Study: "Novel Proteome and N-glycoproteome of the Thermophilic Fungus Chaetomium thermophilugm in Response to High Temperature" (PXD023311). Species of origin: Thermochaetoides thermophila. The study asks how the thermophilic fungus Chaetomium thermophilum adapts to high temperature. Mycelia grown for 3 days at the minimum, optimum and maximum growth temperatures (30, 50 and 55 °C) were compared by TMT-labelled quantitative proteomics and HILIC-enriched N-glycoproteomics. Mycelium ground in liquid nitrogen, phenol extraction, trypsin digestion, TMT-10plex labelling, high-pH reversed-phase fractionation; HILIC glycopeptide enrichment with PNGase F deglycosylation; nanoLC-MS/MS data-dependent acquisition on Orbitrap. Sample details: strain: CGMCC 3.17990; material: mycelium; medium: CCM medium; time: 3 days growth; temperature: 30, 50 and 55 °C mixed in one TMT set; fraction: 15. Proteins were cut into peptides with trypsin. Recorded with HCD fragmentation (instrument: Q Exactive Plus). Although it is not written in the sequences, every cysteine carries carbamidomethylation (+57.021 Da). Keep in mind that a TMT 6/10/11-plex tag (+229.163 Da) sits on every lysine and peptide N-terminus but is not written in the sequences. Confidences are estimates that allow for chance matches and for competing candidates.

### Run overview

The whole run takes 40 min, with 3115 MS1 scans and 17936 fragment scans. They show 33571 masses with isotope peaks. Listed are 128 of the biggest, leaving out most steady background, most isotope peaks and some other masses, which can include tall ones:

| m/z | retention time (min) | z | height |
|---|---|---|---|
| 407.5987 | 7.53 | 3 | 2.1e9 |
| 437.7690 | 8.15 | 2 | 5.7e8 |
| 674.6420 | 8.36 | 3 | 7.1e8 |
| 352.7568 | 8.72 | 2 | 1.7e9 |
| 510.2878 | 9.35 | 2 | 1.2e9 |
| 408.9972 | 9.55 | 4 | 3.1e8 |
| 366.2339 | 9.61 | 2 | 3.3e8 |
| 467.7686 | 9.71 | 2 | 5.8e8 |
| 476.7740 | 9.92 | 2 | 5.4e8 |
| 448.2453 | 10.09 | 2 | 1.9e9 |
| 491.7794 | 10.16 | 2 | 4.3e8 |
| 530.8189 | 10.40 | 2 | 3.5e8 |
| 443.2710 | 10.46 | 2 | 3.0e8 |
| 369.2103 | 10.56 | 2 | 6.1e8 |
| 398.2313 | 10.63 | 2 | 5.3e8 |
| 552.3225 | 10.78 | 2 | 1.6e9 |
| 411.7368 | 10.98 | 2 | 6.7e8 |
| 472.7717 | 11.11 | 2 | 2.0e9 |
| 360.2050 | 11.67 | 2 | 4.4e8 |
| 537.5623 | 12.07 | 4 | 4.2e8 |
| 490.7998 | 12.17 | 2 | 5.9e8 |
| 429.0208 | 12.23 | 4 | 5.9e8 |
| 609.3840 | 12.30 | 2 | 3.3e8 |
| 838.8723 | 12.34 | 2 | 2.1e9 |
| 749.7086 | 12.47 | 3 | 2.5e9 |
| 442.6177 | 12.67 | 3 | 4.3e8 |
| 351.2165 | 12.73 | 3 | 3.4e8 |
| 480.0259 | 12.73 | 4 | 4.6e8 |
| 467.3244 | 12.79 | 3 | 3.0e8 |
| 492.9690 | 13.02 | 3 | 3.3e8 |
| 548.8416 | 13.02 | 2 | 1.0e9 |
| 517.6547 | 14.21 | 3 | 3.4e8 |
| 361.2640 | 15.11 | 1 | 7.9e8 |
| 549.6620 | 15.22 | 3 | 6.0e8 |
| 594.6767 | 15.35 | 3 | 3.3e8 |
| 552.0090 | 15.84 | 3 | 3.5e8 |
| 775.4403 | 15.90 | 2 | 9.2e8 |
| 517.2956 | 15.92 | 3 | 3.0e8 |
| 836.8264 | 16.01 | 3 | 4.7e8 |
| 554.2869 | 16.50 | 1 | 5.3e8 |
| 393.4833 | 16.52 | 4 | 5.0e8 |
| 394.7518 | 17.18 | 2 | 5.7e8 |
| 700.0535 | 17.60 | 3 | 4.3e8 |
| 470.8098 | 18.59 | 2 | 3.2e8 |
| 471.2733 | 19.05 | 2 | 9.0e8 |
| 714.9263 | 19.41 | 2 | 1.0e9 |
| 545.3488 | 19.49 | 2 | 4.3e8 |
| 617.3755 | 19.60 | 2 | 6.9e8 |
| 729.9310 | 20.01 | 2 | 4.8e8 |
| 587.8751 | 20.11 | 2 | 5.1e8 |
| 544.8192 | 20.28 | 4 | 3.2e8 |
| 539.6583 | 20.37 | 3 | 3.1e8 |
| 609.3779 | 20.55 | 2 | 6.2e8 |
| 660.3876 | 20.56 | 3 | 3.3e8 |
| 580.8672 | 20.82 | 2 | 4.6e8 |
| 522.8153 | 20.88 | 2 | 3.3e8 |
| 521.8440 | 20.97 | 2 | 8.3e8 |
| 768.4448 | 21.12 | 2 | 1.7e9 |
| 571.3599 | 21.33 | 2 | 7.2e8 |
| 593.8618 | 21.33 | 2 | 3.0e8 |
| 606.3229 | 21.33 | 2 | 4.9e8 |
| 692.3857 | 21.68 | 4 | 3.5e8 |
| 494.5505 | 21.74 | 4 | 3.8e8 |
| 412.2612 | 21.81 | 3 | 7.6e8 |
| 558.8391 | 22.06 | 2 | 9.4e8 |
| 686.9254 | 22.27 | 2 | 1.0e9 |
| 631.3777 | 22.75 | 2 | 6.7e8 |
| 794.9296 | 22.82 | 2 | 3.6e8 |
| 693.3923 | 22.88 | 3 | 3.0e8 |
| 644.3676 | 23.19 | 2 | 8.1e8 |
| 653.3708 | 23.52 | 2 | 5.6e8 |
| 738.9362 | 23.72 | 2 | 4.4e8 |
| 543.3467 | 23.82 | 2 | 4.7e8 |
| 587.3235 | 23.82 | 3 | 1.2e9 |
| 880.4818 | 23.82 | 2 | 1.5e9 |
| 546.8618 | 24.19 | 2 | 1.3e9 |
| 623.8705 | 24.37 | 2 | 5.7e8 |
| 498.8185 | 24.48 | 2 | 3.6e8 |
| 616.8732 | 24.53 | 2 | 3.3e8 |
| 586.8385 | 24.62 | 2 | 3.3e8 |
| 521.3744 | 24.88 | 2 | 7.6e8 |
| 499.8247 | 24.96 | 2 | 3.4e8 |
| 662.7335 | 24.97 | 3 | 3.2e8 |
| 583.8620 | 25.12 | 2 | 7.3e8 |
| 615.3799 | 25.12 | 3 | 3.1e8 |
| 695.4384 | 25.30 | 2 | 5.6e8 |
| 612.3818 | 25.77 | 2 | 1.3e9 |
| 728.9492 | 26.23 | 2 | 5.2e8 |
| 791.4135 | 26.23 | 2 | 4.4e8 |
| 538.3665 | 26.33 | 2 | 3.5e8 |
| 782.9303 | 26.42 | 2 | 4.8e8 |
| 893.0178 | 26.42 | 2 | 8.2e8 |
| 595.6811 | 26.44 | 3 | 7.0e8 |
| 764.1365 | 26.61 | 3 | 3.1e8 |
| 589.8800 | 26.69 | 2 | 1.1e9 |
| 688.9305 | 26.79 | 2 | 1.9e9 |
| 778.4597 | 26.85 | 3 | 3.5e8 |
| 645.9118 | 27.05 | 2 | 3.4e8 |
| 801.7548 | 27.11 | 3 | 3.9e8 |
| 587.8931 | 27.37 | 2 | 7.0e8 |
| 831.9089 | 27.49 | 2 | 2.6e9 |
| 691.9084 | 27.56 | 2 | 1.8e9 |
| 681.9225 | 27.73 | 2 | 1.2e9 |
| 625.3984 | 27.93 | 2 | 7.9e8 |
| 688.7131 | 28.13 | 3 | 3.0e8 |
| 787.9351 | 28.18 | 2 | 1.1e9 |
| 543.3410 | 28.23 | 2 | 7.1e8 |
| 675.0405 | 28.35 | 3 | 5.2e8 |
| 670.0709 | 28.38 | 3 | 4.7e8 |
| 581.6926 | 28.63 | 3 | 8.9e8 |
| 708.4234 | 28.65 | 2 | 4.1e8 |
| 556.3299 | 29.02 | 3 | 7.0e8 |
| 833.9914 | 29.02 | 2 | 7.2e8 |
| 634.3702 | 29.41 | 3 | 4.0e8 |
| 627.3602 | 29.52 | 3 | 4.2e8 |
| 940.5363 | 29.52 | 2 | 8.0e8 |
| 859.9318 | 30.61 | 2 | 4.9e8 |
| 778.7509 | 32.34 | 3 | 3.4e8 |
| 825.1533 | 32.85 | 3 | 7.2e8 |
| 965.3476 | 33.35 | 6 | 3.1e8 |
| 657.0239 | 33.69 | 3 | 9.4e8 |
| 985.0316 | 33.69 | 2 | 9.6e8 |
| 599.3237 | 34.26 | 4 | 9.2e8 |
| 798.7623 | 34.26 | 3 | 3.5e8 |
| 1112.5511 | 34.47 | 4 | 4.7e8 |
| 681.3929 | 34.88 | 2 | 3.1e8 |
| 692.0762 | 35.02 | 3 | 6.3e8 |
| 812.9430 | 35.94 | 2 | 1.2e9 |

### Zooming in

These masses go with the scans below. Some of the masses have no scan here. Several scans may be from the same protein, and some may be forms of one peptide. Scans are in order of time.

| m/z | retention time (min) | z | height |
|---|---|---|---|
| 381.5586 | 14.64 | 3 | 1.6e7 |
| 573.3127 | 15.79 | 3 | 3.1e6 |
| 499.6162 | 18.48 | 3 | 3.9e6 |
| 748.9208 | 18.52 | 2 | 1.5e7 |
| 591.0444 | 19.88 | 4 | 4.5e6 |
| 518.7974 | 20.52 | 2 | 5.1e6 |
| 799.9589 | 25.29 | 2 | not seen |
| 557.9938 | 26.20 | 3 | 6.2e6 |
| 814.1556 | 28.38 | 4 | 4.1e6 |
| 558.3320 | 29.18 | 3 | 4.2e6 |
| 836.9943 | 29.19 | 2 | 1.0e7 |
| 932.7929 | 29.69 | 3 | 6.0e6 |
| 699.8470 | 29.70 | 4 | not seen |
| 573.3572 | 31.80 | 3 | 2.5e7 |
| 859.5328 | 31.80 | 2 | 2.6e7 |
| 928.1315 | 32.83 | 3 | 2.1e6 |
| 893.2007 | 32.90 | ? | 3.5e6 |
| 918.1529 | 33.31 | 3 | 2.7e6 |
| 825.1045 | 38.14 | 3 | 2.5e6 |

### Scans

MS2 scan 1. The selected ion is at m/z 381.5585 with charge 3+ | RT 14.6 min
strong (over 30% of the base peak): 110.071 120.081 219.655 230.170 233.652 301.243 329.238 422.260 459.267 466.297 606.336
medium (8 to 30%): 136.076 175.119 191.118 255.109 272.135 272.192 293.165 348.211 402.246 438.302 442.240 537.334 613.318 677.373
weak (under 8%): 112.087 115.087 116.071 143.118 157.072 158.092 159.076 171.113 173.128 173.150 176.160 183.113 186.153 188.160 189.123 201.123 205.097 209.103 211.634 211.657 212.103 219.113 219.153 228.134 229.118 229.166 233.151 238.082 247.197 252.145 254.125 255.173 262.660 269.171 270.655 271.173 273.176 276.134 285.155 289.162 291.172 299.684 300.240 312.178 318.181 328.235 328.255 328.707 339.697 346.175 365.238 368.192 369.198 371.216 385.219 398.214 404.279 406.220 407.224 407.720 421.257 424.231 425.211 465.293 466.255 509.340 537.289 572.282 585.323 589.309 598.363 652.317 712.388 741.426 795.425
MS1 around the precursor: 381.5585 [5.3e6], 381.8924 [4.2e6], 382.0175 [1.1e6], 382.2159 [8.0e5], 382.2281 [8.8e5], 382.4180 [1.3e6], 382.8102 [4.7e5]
Likeliest peptide: VHAFGLNR [near certain, 99%]
From: Quinone oxidoreductase-like protein (CTHT_0051430, G0SDD8, Chaetomium thermophilum)
Annotation:
mz,ion
110.07,H immonium
112.09,R-NH3 immonium
120.08,F immonium
143.12,internal GL-CO
158.09,y1-NH3
171.11,internal GL
175.12,y1
191.12,internal AF-CO
205.10,internal FG
209.10,internal HA
219.11,internal AF
228.13,internal LN
230.17,cleaved tag
233.65,b2 2+
269.17,b3 2+
272.14,y2-NH3
276.13,internal AFG
285.16,internal GLN
289.16,y2
301.24,a1
318.18,internal FGL
329.24,b1
371.22,b5 2+
385.22,y3-NH3
402.25,y3
407.72,y7 2+
438.30,a2
442.24,y4-NH3
459.27,y4
466.30,b2
509.34,a3
537.33,b3
589.31,y5-NH3
606.34,y5
677.37,y6
741.43,b5

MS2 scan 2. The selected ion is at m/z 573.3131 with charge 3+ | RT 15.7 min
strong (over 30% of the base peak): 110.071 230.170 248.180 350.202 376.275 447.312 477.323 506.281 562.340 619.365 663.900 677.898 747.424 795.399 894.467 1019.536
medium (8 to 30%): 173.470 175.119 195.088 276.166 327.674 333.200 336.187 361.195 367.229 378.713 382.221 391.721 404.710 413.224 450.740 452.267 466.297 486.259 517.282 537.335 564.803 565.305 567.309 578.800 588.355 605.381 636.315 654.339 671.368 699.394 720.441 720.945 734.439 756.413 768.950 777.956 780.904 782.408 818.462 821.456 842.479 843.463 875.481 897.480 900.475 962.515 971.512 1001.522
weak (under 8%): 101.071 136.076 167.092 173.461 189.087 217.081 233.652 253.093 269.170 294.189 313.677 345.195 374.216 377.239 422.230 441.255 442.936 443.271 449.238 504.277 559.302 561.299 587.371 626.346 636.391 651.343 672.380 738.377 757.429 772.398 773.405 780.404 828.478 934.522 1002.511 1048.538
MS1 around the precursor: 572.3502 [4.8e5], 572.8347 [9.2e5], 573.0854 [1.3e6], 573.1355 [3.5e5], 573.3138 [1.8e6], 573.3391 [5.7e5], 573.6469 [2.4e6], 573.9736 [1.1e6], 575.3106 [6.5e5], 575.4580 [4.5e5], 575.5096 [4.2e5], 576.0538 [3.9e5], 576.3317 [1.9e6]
Likeliest peptide: FEIQAGSGHDAK [near certain, 99%]
From: GOLD domain-containing protein (CTHT_0051870, G0SDI1, Chaetomium thermophilum)
Annotation:
mz,ion
101.07,Q immonium
110.07,H immonium
167.09,internal GH-CO
195.09,internal GH
230.17,cleaved tag
253.09,internal HD
350.20,y4 2+
376.28,y1
377.24,b1
378.71,y5 2+
413.22,y6-H2O 2+
422.23,y6 2+
447.31,y2
450.74,y7 2+
486.26,y8 2+
506.28,b2
562.34,y3
567.31,precursor-H2O 3+
578.80,b9 2+
619.37,b3
636.32,b10 2+
699.39,y4
747.42,b4
756.41,y5
818.46,b5
875.48,b6
900.48,y7
934.52,a7
962.52,b7
971.51,y8
1001.52,b8-H2O
1002.51,b8-NH3
1019.54,b8

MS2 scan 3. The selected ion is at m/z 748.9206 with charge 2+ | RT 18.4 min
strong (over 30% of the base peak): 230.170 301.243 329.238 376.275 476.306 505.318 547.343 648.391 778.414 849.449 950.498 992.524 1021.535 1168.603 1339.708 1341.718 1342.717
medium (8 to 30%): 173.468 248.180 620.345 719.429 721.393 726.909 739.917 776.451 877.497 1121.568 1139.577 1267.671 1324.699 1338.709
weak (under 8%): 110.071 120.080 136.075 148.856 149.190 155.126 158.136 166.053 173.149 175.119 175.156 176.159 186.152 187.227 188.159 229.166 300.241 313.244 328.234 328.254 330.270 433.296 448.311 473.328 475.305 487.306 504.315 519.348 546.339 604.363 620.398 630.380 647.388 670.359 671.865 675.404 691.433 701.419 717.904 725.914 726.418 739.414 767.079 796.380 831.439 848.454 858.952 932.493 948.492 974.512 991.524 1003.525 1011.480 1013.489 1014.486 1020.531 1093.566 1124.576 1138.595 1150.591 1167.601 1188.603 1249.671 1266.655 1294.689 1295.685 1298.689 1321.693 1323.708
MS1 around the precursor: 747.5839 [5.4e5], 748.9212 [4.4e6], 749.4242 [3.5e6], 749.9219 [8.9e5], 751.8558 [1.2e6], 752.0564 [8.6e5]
Likeliest peptide: VFATAGTDEK [near certain, 99%]
From: Quinone oxidoreductase-like protein (CTHT_0051430, G0SDD8, Chaetomium thermophilum)
Annotation:
mz,ion
120.08,F immonium
230.17,cleaved tag
301.24,a1
329.24,b1
376.28,y1
448.31,a2
476.31,b2
487.31,y2-H2O
505.32,y2
519.35,a3
547.34,b3
620.35,y3
620.40,a4
630.38,b4-H2O
648.39,b4
691.43,a5
701.42,b5-H2O
719.43,b5
721.39,y4
739.92,precursor-H2O 2+
776.45,b6
778.41,y5
831.44,y6-H2O
849.45,y6
877.50,b7
932.49,y7-H2O
950.50,y7
974.51,b8-H2O
992.52,b8
1003.53,y8-H2O
1021.54,y8
1093.57,a9
1121.57,b9
1150.59,y9-H2O
1168.60,y9

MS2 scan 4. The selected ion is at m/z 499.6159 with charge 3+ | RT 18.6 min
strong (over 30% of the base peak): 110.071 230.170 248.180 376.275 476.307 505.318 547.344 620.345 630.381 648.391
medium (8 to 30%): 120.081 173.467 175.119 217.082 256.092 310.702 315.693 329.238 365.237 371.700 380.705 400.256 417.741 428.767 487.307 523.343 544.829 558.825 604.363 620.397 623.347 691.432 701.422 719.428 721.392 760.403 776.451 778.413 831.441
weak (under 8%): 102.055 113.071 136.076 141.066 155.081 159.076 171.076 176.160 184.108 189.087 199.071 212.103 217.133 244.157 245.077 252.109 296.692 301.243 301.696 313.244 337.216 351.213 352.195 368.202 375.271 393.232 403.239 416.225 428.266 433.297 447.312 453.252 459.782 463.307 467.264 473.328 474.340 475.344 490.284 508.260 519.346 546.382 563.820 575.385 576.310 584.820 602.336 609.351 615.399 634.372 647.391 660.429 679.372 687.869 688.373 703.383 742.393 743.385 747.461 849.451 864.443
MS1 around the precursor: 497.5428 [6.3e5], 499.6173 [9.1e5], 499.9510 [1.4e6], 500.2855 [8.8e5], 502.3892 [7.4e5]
The same neutral mass as scan 3, at another charge and at about the same time. Shared peaks include scan 3's b5, b6, y1, y2, y3, y4, y5 and y6.
Likeliest peptide: VFATAGTDEK [near certain, 99%]
From: Quinone oxidoreductase-like protein (CTHT_0051430, G0SDD8, Chaetomium thermophilum)
Annotation:
mz,ion
102.06,E immonium
120.08,F immonium
141.07,internal GT-H2O
159.08,internal GT
189.09,internal TD-CO
199.07,internal TD-H2O
217.08,internal TD
230.17,cleaved tag
244.16,y2-H2O 2+
245.08,internal DE
301.24,a1
329.24,b1
352.20,y4-H2O 2+
376.28,y1
380.71,y5-H2O 2+
416.23,y6-H2O 2+
476.31,b2
487.31,y2-H2O
505.32,y2
519.35,a3
547.34,b3
602.34,y3-H2O
620.35,y3
620.40,a4
630.38,b4-H2O
648.39,b4
691.43,a5
701.42,b5-H2O
703.38,y4-H2O
719.43,b5
721.39,y4
760.40,y5-H2O
776.45,b6
778.41,y5
831.44,y6-H2O
849.45,y6

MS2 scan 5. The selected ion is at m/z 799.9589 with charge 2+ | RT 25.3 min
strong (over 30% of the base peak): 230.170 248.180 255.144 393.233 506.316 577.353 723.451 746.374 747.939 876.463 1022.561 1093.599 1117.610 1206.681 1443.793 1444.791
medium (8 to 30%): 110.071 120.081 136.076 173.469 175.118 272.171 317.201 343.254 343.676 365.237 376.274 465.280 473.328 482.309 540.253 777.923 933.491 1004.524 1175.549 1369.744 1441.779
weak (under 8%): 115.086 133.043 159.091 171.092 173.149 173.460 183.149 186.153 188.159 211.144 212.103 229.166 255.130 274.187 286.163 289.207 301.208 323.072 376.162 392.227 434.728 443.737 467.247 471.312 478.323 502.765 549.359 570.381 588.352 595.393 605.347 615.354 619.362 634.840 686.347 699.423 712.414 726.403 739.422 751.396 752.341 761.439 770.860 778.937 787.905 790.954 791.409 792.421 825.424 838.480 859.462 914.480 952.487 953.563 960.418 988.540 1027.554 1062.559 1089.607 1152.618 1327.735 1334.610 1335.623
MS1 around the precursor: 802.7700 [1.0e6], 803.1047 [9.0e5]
Likeliest peptide: YLAPSDGALPLPR [near certain, 99%]
From: nitric oxide dioxygenase (CTHT_0019520, G0S336, Chaetomium thermophilum)
Annotation:
mz,ion
136.08,Y immonium
175.12,y1
183.15,internal LP-CO
211.14,internal LP
230.17,cleaved tag
255.14,y2-NH3
272.17,y2
365.24,a1
393.23,b1
465.28,y4-NH3
478.32,a2
482.31,y4
506.32,b2
549.36,a3
577.35,b3
595.39,y5
723.45,y7
761.44,b5
790.95,precursor-H2O 2+
838.48,y8
876.46,b6
933.49,b7
1004.52,b8
1022.56,y10
1089.61,a9
1093.60,y11
1117.61,b9
1206.68,y12
1327.74,b11

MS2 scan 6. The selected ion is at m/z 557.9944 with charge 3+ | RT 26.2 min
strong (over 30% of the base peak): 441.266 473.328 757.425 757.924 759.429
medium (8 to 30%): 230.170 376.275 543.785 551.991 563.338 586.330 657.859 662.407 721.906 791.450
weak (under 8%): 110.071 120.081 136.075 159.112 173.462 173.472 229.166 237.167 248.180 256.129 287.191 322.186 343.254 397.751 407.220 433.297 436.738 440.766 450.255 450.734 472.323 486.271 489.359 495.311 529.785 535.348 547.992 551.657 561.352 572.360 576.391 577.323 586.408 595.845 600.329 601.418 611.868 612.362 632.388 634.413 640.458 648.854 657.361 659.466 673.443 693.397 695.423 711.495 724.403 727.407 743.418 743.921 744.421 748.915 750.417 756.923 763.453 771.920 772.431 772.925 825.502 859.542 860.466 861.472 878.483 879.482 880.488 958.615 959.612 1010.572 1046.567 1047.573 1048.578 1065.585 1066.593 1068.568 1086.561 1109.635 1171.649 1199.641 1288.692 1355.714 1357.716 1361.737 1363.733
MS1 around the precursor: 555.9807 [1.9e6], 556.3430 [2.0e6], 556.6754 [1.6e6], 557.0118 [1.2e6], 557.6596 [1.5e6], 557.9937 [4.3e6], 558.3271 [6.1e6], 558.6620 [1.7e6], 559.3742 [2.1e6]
Likeliest peptide: YKMETNAK [long shot, 25%]
From: Uncharacterized protein (CTHT_0049180, G0SB77, Chaetomium thermophilum), if the peptide is right
Annotation:
mz,ion
136.08,Y immonium
230.17,cleaved tag
376.28,y1
441.27,b3 2+
551.99,precursor-H2O 3+
561.35,y3
648.85,b7 2+
662.41,y4
791.45,y5
1010.57,b4

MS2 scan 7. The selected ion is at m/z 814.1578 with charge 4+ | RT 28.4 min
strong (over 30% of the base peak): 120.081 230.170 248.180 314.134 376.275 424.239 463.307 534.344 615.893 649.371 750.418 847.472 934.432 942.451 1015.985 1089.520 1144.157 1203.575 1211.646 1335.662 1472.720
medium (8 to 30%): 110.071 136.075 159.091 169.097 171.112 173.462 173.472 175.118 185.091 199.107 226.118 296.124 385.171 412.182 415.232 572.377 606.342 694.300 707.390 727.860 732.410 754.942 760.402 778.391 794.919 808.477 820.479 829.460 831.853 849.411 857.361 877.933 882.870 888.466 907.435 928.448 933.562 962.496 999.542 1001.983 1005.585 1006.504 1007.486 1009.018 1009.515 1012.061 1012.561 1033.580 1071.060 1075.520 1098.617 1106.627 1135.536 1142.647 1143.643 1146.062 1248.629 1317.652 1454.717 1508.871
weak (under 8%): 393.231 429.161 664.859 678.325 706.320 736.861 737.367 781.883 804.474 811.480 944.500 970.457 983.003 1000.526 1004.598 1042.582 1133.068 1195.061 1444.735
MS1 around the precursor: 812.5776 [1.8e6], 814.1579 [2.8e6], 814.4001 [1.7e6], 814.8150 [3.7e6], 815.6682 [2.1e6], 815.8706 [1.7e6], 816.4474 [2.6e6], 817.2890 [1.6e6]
Likeliest peptide: YNVGDEVELSHPQGEFFLDPTDASK isolated at M+1 [near certain, 99%]
From: nitric oxide dioxygenase (CTHT_0019520, G0S336, Chaetomium thermophilum)
Annotation:
mz,ion
110.07,H immonium
120.08,F immonium
136.08,Y immonium
171.11,internal PT-CO
199.11,internal PT
226.12,internal PQ
230.17,cleaved tag
296.12,internal DPT-H2O
314.13,internal DPT
376.28,y1
385.17,internal PTDA
393.23,b1
412.18,internal PQGE
415.23,y6-H2O 2+
424.24,y6 2+
429.16,internal DPTD
463.31,y2
534.34,y3
606.34,b3
649.37,y4
706.32,internal PQGEFF
727.86,b11-H2O 2+
732.41,y5-H2O
736.86,b11 2+
737.37,b11 2+ 13C
750.42,y5
778.39,b5
829.46,y6-H2O
847.47,y6
849.41,b13 2+
877.93,b14 2+
907.44,b6
942.45,b15 2+
962.50,y7
1006.50,b7
1015.99,b16 2+
1089.52,b17 2+
1135.54,b8
1146.06,b18 2+
1195.06,b19-NH3 2+
1203.58,b19 2+
1248.63,b9
1317.65,b10-H2O
1335.66,b10
1454.72,b11-H2O
1472.72,b11

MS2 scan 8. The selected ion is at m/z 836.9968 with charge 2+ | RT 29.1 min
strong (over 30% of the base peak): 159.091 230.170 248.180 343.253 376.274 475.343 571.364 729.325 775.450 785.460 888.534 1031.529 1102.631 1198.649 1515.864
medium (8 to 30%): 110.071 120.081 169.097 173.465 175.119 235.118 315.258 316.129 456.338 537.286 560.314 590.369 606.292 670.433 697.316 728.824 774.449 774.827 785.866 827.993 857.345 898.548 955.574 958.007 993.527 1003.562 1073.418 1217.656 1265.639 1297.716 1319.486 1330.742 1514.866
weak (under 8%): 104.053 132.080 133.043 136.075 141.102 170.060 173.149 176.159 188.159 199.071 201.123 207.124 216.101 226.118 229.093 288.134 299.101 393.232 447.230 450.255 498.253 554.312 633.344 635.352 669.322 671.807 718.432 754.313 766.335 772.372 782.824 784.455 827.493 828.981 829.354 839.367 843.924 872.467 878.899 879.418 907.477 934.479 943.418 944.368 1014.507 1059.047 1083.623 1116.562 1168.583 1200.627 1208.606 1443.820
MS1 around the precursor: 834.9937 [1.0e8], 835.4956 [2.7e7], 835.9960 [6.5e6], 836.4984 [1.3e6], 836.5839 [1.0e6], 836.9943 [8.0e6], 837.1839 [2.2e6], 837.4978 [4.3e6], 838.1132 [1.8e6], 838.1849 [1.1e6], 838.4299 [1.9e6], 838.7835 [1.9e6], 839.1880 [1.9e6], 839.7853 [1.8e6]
Likeliest peptide: LLDVDLGQDVK [near certain, 99%]
From: Threonylcarbamoyl-AMP synthase (CTHT_0057130, G0SCG4, Chaetomium thermophilum)
Annotation:
mz,ion
230.17,cleaved tag
315.26,a1
343.25,b1
376.27,y1
456.34,b2
475.34,y2
571.36,b3
590.37,y3
670.43,b4
718.43,y4
775.45,y5
785.46,b5
827.99,precursor-H2O 2+
888.53,y6
898.55,b6
955.57,b7
1003.56,y7
1083.62,b8
1102.63,y8
1198.65,b9
1200.63,y9-NH3
1217.66,y9
1297.72,b10
1330.74,y10

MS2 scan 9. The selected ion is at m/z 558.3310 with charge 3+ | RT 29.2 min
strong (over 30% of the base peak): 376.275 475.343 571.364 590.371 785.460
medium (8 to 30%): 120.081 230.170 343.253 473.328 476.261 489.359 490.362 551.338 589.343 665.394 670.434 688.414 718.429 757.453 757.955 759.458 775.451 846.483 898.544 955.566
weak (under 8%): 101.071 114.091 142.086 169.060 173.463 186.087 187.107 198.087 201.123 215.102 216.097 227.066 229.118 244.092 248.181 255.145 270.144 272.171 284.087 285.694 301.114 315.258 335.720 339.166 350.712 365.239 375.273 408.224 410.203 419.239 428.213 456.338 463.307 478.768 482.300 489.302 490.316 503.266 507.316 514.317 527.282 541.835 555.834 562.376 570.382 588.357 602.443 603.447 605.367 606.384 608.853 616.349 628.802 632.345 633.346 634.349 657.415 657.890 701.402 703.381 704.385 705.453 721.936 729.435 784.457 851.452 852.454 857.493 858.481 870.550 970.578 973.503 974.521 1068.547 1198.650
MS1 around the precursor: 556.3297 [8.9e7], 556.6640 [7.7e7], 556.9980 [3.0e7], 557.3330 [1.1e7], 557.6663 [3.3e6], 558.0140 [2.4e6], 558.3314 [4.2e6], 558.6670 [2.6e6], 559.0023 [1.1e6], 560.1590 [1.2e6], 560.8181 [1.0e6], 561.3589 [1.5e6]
The same neutral mass as scan 8, in a different charge state and at about the same time. Shared peaks include that scan's b6, b7, b9, y1, y2, y3, y4 and y5.
Likeliest peptide: LLDVDLGQDVK [near certain, 99%]
From: Threonylcarbamoyl-AMP synthase (CTHT_0057130, G0SCG4, Chaetomium thermophilum)
Annotation:
mz,ion
101.07,Q immonium
186.09,internal GQ
187.11,internal DV-CO
201.12,internal LD-CO
215.10,internal DV
216.10,internal QD-CO
229.12,internal LD
230.17,cleaved tag
244.09,internal QD
301.11,internal GQD
315.26,a1
343.25,b1
350.71,y4-H2O 2+
376.28,y1
456.34,b2
475.34,y2
571.36,b3
590.37,y3
670.43,b4
701.40,y4-NH3
718.43,y4
775.45,y5
785.46,b5
870.55,a6
898.54,b6
955.57,b7
1198.65,b9
Another precursor seems to contribute: TVQVEALVVMK, charge 3, m/z 559.01; its peaks: y2 507.32, y3 606.38, b4 657.42, y4 705.45, b6 857.49, b7 970.58

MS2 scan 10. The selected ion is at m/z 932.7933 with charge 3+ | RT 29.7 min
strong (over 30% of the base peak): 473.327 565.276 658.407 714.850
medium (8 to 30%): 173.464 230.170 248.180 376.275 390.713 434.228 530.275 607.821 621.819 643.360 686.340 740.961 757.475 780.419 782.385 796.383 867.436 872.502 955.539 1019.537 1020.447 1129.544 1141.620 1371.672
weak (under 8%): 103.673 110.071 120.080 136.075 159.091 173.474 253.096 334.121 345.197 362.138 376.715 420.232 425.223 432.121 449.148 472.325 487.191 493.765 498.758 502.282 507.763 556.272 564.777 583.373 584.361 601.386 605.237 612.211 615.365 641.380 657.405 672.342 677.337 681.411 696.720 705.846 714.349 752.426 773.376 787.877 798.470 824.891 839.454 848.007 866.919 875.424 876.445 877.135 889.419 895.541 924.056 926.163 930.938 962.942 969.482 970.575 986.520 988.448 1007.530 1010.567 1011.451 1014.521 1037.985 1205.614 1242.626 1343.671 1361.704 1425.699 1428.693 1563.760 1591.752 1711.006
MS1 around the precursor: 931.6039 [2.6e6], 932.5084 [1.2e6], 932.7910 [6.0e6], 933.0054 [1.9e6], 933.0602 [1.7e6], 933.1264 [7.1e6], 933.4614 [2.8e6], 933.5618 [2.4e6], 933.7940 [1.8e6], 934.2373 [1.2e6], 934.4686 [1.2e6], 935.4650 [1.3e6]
Likeliest peptide: DGQLHSFDLEGYWM[Oxidation]DVGQPK [near certain, 99%]
From: Mannose-1-phosphate guanyltransferase (CTHT_0042260, G0SAH0, Chaetomium thermophilum)
Annotation:
mz,ion
110.07,H immonium
120.08,F immonium
136.08,Y immonium
159.09,W immonium
230.17,cleaved tag
334.12,internal WM[Oxidation]
345.20,b1
362.14,internal M[Oxidation]DV
376.28,y1
390.71,b5 2+
425.22,b6-H2O 2+
434.23,b6 2+
449.15,internal WM[Oxidation]D
473.33,y2
487.19,internal HSFD
498.76,b7-H2O 2+
502.28,a3
507.76,b7 2+
530.28,b3
556.27,b8-H2O 2+
565.28,b8 2+
583.37,y3-H2O
584.36,y3-NH3
601.39,y3
612.21,internal YWM[Oxidation]D
615.37,a4
621.82,b9 2+
641.38,y4-NH3
643.36,b4
658.41,y4
677.34,b10-H2O 2+
686.34,b10 2+
705.85,b11-H2O 2+
714.85,b11 2+
752.43,a5
757.48,y5
780.42,b5
796.38,b12 2+
872.50,y6
889.42,b13 2+
955.54,y7-CH4SO
962.94,b14 2+
986.52,a7
1011.45,b15-H2O 2+
1014.52,b7
1019.54,y7
1020.45,b15 2+
1129.54,b8
1141.62,y8-CH4SO
1205.61,y8
1242.63,b9
1343.67,a10
1361.70,y10-CH4SO
1371.67,b10
1425.70,y10
1428.69,b11
1563.76,a12
1591.75,b12

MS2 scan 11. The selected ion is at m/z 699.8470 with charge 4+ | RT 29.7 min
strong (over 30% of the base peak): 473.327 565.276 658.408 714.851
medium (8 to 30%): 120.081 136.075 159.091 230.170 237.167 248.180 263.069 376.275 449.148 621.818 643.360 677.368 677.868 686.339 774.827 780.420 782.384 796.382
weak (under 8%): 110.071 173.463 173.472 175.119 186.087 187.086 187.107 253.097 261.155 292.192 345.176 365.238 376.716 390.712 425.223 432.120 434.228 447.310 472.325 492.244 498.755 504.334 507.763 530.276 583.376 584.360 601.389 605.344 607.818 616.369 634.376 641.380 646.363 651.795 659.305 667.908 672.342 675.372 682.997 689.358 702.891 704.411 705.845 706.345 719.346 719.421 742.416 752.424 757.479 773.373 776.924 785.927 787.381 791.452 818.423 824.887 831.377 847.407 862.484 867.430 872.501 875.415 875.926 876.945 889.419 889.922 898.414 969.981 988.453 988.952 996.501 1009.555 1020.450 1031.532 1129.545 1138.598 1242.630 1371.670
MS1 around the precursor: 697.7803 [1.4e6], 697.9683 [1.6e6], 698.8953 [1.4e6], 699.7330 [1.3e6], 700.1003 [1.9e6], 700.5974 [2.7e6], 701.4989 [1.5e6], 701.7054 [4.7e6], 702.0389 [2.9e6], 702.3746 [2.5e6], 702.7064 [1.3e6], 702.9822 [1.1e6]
Same neutral mass as scan 10, at another charge and at about the same time. Recurring here: that scan's b13 2+, b15 2+, y1, y2, y3, y4, y5 and y6.
Likeliest peptide: DGQLHSFDLEGYWM[Oxidation]DVGQPK [near certain, 99%]
From: Mannose-1-phosphate guanyltransferase (CTHT_0042260, G0SAH0, Chaetomium thermophilum)
Annotation:
mz,ion
110.07,H immonium
120.08,F immonium
136.08,Y immonium
159.09,W immonium
186.09,internal GQ
230.17,cleaved tag
237.17,y2 2+
263.07,internal M[Oxidation]D
376.28,y1
390.71,b5 2+
425.22,b6-H2O 2+
434.23,b6 2+
449.15,internal WM[Oxidation]D
473.33,y2
498.76,b7-H2O 2+
507.76,b7 2+
530.28,b3
565.28,b8 2+
583.38,y3-H2O
584.36,y3-NH3
601.39,y3
621.82,b9 2+
641.38,y4-NH3
643.36,b4
658.41,y4
686.34,b10 2+
705.85,b11-H2O 2+
706.35,b11-H2O 2+ 13C
714.85,b11 2+
752.42,a5
757.48,y5
780.42,b5
787.38,b12-H2O 2+
796.38,b12 2+
872.50,y6
889.42,b13 2+
889.92,b13 2+ 13C
996.50,b7-H2O
1020.45,b15 2+
1129.55,b8
1242.63,b9
1371.67,b10

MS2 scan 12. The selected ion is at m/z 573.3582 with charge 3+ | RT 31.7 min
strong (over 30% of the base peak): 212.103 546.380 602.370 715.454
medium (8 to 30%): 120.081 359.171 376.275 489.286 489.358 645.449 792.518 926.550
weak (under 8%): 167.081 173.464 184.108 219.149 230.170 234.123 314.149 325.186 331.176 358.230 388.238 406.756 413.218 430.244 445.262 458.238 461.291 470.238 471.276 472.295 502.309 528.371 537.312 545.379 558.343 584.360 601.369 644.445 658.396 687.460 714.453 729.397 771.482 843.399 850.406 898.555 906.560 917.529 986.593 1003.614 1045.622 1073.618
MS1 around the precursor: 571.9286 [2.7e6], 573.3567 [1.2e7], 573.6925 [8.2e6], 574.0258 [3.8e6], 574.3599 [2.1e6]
Likeliest peptide: SATILPNFVGLK [near certain, 99%]
From: Mitochondrial ribosomal protein s19-like protein (CTHT_0007620, G0RYR5, Chaetomium thermophilum)
Annotation:
mz,ion
120.08,F immonium
184.11,internal PN-CO
212.10,internal PN
230.17,cleaved tag
325.19,internal LPN
359.17,internal PNF
376.28,y1
388.24,b2
458.24,internal PNFV
461.29,a3
471.28,b3-H2O
489.29,b3
489.36,y2
502.31,y7 2+
528.37,y3-H2O
546.38,y3
584.36,b4-H2O
602.37,b4
645.45,y4
687.46,a5
715.45,b5
792.52,y5
898.56,a7
906.56,y6
926.55,b7
986.59,y7-NH3
1003.61,y7
1045.62,a8
1073.62,b8

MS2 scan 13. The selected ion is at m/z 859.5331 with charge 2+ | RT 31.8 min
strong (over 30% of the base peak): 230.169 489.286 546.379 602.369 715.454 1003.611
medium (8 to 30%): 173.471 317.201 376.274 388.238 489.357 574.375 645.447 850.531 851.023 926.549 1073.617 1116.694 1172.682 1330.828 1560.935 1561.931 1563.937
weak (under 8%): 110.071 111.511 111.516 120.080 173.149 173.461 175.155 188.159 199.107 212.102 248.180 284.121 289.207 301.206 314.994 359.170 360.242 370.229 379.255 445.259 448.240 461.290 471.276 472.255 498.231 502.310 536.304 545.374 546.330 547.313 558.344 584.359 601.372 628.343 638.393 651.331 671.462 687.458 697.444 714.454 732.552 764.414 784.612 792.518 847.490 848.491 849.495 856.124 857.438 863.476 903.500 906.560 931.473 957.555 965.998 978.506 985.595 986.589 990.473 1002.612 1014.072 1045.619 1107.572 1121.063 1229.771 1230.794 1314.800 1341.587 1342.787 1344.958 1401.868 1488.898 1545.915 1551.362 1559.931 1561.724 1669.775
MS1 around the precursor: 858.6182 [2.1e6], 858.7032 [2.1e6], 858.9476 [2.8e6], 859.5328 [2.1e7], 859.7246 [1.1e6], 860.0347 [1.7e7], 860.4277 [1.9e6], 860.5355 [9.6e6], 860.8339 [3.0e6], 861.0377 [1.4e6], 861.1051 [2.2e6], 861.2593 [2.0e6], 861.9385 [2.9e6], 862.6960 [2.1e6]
The same neutral mass as scan 12, in a different charge state and at about the same time. The peaks in common include scan 12's y1, y2, y3, y4, y5, y6, y7 and y7 2+.
Likeliest peptide: SATILPNFVGLK [near certain, 99%]
From: Mitochondrial ribosomal protein s19-like protein (CTHT_0007620, G0RYR5, Chaetomium thermophilum)
Annotation:
mz,ion
120.08,F immonium
212.10,internal PN
230.17,cleaved tag
289.21,a1
317.20,b1
359.17,internal PNF
360.24,a2
370.23,b2-H2O
376.27,y1
388.24,b2
461.29,a3
471.28,b3-H2O
472.26,internal LPNF
489.29,b3
489.36,y2
502.31,y7 2+
546.38,y3
574.38,a4
584.36,b4-H2O
602.37,b4
628.34,internal PNFVGL
645.45,y4
687.46,a5
697.44,b5-H2O
715.45,b5
792.52,y5
850.53,precursor-H2O 2+
851.02,precursor-NH3 2+
906.56,y6
926.55,b7
986.59,y7-NH3
1003.61,y7
1045.62,a8
1073.62,b8
1116.69,y8
1172.68,b9
1229.77,y9
1314.80,a11
1330.83,y10
1342.79,b11
1401.87,y11

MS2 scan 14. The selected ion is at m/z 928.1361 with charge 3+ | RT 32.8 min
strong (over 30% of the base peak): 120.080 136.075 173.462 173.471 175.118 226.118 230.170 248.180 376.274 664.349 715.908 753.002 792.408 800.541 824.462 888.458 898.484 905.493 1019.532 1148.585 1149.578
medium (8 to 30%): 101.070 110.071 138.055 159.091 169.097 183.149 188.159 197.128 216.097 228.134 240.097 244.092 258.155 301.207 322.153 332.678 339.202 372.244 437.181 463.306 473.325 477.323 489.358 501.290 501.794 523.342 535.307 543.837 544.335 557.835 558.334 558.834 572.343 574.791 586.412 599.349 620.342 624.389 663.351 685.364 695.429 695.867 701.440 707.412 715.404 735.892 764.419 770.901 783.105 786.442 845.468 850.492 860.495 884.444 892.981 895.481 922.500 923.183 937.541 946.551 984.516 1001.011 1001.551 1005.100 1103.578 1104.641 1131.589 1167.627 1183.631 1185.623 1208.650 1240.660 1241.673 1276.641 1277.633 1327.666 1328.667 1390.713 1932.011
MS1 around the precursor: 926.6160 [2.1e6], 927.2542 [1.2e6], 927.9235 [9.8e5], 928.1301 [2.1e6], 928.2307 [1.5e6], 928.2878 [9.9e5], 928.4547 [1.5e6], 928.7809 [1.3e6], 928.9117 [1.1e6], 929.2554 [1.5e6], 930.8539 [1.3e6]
Likeliest peptide: AAYEQLNEQLCTELPQLIDM[Oxidation]R isolated at M+2 [near certain, 98%]
From: BAR domain-containing protein (CTHT_0069000, G0SH76, Chaetomium thermophilum)
Annotation:
mz,ion
101.07,Q immonium
136.08,Y immonium
175.12,y1
230.17,cleaved tag
258.16,y2-CH4SO
301.21,b1
322.15,y2
339.20,internal LPQ
372.24,b2
437.18,y3
535.31,b3
599.35,y5-CH4SO
663.35,y5
664.35,b4
792.41,b5
824.46,y7-CH4SO
888.46,y7
905.49,b6
937.54,y8-CH4SO
984.52,y8-NH3
1001.55,y8
1019.53,b7
1148.59,b8
1149.58,b8 13C
1276.64,b9
1327.67,y11-CH4SO
1328.67,y11-CH4SO 13C

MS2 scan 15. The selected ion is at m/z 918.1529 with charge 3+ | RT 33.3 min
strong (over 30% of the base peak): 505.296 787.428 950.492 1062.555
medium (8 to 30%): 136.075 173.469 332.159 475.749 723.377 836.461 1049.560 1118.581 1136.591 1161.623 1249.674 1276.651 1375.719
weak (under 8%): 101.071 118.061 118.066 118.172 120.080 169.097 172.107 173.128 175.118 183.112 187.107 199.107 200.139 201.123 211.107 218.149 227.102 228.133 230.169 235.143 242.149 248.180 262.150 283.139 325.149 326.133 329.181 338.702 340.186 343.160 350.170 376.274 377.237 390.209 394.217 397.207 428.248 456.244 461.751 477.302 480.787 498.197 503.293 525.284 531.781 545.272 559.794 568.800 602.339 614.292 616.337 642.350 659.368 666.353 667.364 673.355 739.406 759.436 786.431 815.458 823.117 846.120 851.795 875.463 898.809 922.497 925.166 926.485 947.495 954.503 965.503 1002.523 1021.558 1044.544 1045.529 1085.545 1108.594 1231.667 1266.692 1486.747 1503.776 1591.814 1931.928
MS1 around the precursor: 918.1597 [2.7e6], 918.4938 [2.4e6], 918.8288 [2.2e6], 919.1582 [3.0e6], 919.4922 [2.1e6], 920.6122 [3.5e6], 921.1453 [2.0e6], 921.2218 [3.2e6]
Likeliest peptide: FQPGQYVSLQVDVPELGYLQSR [near certain, 99%]
From: nitric oxide dioxygenase (CTHT_0019520, G0S336, Chaetomium thermophilum)
Annotation:
mz,ion
101.07,Q immonium
120.08,F immonium
136.08,Y immonium
169.10,internal VS-H2O
173.13,internal SL-CO
175.12,y1
183.11,internal SL-H2O
187.11,internal VS
199.11,internal PE-CO
200.14,internal QV-CO
201.12,internal SL
227.10,internal PE
228.13,internal QV
230.17,cleaved tag
242.15,internal LQ
262.15,y2
283.14,internal QPG
329.18,internal SLQ
332.16,internal YVS-H2O
340.19,internal PEL
343.16,internal QVD
350.17,internal YVS
377.24,b1
390.21,y3
397.21,internal PELG
428.25,internal VSLQ
456.24,internal LQVD
477.30,a2
503.29,y4
505.30,b2
531.78,y9 2+
545.27,internal PGQYV
659.37,b4
666.35,y5
673.36,internal PELGYL
723.38,y6
759.44,a5
787.43,b5
836.46,y7
922.50,a6
947.50,y8-H2O
950.49,b6
965.50,y8
1021.56,a7
1044.54,y9-H2O
1045.53,y9-NH3
1049.56,b7
1062.56,y9
1108.59,a8
1118.58,b8-H2O
1136.59,b8
1161.62,y10
1231.67,b9-H2O
1249.67,b9
1276.65,y11
1375.72,y12
1486.75,y13-NH3
1503.78,y13
1591.81,b12

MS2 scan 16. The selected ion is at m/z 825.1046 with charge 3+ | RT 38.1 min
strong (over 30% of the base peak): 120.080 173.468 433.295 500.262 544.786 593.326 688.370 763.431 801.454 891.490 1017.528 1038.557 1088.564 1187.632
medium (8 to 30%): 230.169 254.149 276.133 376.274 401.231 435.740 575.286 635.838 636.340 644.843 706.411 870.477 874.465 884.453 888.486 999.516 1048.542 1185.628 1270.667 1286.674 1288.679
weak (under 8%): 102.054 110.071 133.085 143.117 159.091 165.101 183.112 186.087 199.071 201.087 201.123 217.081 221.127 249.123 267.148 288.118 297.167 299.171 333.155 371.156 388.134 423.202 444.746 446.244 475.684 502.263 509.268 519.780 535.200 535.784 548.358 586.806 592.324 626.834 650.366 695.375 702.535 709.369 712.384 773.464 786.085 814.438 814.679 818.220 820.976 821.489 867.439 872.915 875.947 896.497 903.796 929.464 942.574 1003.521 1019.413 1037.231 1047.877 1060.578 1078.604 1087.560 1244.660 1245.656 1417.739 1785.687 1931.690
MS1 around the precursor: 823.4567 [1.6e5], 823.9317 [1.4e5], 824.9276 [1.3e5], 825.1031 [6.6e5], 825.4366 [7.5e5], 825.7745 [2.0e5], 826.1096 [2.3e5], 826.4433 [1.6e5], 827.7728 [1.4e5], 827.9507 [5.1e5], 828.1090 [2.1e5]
Likeliest peptide: TDEIISEAVTFFQGICGK [near certain, 99%]
From: CFEM domain-containing protein (CTHT_0008240, G0S002, Chaetomium thermophilum)
Annotation:
mz,ion
102.05,E immonium
120.08,F immonium
183.11,internal IS-H2O
186.09,internal QG
199.07,internal SE-H2O
201.09,internal EA
201.12,internal IS
217.08,internal SE
221.13,internal TF-CO
230.17,cleaved tag
249.12,internal TF
276.13,internal FQ
288.12,internal SEA
297.17,y3 2+
299.17,internal QGI
333.16,internal FQG
376.27,y1
423.20,internal FFQ
433.30,y2
446.24,b2
519.78,y7 2+
575.29,b3
593.33,y3
688.37,b4
706.41,y4
763.43,y5
773.46,a5
801.45,b5
870.48,b6-H2O
874.47,y6-NH3
888.49,b6
891.49,y6
999.52,b7-H2O
1017.53,b7
1038.56,y7
1088.56,b8
1185.63,y8
1187.63,b9
1270.67,b10-H2O
1286.67,y9
1288.68,b10
1417.74,b11-H2O

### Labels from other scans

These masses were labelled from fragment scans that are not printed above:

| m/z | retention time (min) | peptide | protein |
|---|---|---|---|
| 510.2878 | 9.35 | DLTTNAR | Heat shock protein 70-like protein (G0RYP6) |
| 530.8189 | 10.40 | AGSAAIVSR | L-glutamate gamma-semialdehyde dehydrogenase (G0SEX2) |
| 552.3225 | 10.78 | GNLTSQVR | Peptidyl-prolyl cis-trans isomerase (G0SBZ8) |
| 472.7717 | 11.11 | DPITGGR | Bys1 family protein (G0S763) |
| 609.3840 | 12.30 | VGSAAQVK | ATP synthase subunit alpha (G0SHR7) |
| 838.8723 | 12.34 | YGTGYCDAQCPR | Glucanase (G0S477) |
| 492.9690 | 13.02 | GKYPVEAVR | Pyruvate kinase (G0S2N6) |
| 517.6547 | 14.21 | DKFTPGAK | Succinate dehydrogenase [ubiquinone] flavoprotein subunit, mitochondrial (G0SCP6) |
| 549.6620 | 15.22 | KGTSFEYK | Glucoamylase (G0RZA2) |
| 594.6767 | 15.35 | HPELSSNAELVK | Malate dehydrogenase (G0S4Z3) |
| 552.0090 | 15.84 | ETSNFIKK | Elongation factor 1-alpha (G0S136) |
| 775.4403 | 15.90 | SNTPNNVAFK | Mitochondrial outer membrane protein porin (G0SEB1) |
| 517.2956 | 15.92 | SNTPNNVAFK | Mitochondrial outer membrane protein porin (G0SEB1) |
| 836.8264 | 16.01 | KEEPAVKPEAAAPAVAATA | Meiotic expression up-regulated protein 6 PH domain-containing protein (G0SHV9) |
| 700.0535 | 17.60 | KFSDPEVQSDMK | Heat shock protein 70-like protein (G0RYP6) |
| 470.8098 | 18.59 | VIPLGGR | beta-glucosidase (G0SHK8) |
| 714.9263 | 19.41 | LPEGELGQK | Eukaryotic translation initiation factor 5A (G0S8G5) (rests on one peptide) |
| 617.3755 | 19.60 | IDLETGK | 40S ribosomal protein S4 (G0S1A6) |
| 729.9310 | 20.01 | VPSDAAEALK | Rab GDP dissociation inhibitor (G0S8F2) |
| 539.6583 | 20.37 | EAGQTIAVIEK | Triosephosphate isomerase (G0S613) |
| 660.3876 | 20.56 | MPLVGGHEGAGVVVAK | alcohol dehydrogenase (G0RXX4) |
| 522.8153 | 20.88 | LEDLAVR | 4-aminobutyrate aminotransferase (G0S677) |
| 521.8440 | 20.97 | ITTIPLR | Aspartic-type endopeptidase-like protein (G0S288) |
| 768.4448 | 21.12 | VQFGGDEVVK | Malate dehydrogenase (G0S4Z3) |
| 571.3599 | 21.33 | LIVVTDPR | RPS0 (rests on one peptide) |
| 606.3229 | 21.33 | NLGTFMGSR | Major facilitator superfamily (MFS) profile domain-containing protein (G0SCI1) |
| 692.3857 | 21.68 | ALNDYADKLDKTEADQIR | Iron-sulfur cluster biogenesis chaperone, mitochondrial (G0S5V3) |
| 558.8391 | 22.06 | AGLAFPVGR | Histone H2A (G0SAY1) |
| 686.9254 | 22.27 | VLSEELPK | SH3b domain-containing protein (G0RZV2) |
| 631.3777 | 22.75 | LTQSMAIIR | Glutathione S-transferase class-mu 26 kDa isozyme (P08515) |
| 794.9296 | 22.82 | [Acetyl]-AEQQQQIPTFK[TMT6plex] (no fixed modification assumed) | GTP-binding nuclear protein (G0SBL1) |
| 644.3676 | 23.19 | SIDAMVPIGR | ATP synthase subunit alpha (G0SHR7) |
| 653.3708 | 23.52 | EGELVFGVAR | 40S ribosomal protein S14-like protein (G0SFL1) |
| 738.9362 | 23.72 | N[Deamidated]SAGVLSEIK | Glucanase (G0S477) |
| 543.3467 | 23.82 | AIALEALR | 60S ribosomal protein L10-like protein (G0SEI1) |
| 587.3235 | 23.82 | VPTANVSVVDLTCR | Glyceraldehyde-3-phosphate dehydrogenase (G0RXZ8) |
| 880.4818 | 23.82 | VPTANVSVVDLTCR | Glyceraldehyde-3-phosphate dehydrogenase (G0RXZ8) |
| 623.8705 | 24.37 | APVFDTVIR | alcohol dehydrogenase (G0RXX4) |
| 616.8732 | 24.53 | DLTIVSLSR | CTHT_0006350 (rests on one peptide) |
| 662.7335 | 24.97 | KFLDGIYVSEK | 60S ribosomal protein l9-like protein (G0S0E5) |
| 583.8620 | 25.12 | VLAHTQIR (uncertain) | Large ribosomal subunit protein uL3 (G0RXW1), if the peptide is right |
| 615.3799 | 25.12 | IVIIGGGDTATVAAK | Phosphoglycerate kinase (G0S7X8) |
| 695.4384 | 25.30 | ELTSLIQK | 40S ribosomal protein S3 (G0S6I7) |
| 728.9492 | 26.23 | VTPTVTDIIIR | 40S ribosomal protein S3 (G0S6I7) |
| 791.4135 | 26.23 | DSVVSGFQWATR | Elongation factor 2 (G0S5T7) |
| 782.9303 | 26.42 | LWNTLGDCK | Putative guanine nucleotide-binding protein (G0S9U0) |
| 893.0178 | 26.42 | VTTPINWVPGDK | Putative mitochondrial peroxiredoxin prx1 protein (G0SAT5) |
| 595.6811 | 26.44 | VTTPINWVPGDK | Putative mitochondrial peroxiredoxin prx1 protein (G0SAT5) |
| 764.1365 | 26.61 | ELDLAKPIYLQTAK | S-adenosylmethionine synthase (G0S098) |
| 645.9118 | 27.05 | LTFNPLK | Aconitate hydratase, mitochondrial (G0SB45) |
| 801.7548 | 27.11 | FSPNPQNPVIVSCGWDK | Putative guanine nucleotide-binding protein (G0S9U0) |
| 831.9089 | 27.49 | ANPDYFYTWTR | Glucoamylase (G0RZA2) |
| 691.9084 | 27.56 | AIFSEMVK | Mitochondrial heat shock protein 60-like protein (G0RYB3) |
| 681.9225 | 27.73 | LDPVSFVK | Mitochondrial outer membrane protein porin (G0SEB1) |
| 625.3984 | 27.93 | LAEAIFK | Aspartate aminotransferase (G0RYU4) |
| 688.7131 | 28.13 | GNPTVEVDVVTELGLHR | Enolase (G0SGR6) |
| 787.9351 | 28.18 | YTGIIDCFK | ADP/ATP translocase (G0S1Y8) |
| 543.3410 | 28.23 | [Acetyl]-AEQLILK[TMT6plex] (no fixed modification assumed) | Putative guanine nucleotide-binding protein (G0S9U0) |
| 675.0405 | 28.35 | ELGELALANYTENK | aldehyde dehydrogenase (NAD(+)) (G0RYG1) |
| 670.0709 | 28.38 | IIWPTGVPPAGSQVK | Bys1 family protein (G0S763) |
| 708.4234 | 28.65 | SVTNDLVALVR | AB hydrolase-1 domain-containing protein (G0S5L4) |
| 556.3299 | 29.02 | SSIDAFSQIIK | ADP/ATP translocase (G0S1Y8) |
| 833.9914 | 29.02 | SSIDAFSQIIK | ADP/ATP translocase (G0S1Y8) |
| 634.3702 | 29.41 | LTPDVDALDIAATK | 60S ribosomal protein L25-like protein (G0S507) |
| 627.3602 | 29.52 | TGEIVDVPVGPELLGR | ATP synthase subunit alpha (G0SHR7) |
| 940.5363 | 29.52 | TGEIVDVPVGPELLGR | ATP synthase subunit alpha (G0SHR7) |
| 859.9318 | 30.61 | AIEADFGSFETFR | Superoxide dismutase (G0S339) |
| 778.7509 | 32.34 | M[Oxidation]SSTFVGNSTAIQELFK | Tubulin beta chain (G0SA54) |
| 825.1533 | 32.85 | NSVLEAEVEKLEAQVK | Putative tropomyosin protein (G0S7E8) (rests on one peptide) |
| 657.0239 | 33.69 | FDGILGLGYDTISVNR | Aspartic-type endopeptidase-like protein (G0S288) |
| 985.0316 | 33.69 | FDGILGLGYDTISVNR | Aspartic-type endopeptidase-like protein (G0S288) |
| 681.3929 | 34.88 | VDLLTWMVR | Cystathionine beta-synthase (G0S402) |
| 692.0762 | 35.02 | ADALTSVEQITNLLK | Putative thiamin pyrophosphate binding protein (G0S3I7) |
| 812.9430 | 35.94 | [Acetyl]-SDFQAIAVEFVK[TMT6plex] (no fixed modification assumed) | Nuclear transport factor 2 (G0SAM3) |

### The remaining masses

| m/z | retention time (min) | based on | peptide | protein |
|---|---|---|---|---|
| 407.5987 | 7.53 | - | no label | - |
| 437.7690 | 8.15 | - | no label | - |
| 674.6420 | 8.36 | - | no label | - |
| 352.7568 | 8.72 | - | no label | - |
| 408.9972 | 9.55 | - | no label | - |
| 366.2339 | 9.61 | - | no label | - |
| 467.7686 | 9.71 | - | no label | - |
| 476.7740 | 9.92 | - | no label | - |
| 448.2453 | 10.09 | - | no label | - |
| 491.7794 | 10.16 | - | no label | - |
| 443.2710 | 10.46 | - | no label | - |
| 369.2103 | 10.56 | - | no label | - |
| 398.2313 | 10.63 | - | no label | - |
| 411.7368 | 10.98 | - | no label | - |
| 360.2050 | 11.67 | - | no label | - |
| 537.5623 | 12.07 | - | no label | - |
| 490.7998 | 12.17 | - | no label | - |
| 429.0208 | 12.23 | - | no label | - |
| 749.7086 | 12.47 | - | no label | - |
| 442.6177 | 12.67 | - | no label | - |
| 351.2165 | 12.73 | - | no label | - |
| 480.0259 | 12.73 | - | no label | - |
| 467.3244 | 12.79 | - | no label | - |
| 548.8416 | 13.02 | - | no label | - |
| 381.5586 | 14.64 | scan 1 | VHAFGLNR | Quinone oxidoreductase-like protein (G0SDD8) |
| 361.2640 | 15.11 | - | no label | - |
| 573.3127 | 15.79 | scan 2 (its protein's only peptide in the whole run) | FEIQAGSGHDAK | GOLD domain-containing protein (G0SDI1) (rests on one peptide) |
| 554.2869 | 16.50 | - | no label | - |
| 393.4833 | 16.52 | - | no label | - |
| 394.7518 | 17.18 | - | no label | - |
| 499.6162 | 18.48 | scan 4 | VFATAGTDEK | Quinone oxidoreductase-like protein (G0SDD8) |
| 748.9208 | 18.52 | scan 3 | VFATAGTDEK | Quinone oxidoreductase-like protein (G0SDD8) |
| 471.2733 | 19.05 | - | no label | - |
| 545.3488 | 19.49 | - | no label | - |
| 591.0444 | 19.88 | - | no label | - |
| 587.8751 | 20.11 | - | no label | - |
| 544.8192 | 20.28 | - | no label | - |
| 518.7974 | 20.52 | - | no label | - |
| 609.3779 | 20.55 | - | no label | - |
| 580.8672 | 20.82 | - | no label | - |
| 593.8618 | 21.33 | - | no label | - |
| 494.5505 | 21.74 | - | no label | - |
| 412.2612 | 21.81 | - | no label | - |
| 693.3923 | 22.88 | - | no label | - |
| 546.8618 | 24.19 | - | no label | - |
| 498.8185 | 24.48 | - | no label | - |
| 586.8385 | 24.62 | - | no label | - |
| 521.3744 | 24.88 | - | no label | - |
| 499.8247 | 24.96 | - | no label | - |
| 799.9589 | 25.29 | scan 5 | YLAPSDGALPLPR | nitric oxide dioxygenase (G0S336) |
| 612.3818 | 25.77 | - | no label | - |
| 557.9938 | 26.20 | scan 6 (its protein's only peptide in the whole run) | YKMETNAK (only a guess) | Uncharacterized protein (G0SB77), if the peptide is right (rests on one peptide) |
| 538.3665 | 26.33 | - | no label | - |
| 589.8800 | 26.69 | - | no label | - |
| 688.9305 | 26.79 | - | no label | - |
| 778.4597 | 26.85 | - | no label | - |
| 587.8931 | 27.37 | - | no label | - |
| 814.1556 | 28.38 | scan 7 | YNVGDEVELSHPQGEFFLDPTDASK isolated at M+1 | nitric oxide dioxygenase (G0S336) |
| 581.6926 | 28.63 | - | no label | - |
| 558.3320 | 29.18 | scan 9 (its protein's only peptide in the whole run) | LLDVDLGQDVK | Threonylcarbamoyl-AMP synthase (G0SCG4) (rests on one peptide) |
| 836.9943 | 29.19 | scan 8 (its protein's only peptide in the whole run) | LLDVDLGQDVK | Threonylcarbamoyl-AMP synthase (G0SCG4) (rests on one peptide) |
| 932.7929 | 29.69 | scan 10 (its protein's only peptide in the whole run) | DGQLHSFDLEGYWM[Oxidation]DVGQPK | Mannose-1-phosphate guanyltransferase (G0SAH0) (rests on one peptide) |
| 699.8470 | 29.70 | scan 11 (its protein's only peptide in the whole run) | DGQLHSFDLEGYWM[Oxidation]DVGQPK | Mannose-1-phosphate guanyltransferase (G0SAH0) (rests on one peptide) |
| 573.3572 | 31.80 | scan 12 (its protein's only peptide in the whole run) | SATILPNFVGLK | Mitochondrial ribosomal protein s19-like protein (G0RYR5) (rests on one peptide) |
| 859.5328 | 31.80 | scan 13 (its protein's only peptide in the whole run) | SATILPNFVGLK | Mitochondrial ribosomal protein s19-like protein (G0RYR5) (rests on one peptide) |
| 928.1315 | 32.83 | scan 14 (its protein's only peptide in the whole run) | AAYEQLNEQLCTELPQLIDM[Oxidation]R isolated at M+2 | BAR domain-containing protein (G0SH76) (rests on one peptide) |
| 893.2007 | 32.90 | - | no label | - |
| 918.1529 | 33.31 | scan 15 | FQPGQYVSLQVDVPELGYLQSR | nitric oxide dioxygenase (G0S336) |
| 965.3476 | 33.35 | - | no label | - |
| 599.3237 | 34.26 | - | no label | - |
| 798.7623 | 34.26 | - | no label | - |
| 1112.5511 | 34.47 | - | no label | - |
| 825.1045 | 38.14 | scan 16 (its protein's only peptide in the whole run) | TDEIISEAVTFFQGICGK | CFEM domain-containing protein (G0S002) (rests on one peptide) |

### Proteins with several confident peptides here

- Scans 1, 3 and 4: 2 peptides of Quinone oxidoreductase-like protein (CTHT_0051430, G0SDD8, Chaetomium thermophilum). These scans cover residues 131-138 and 284-293 of its 446 residues.
- Scans 5, 7 and 15: 3 peptides of nitric oxide dioxygenase (CTHT_0019520, G0S336, Chaetomium thermophilum). These scans cover residues 174-208 and 249-273 of its 421 residues.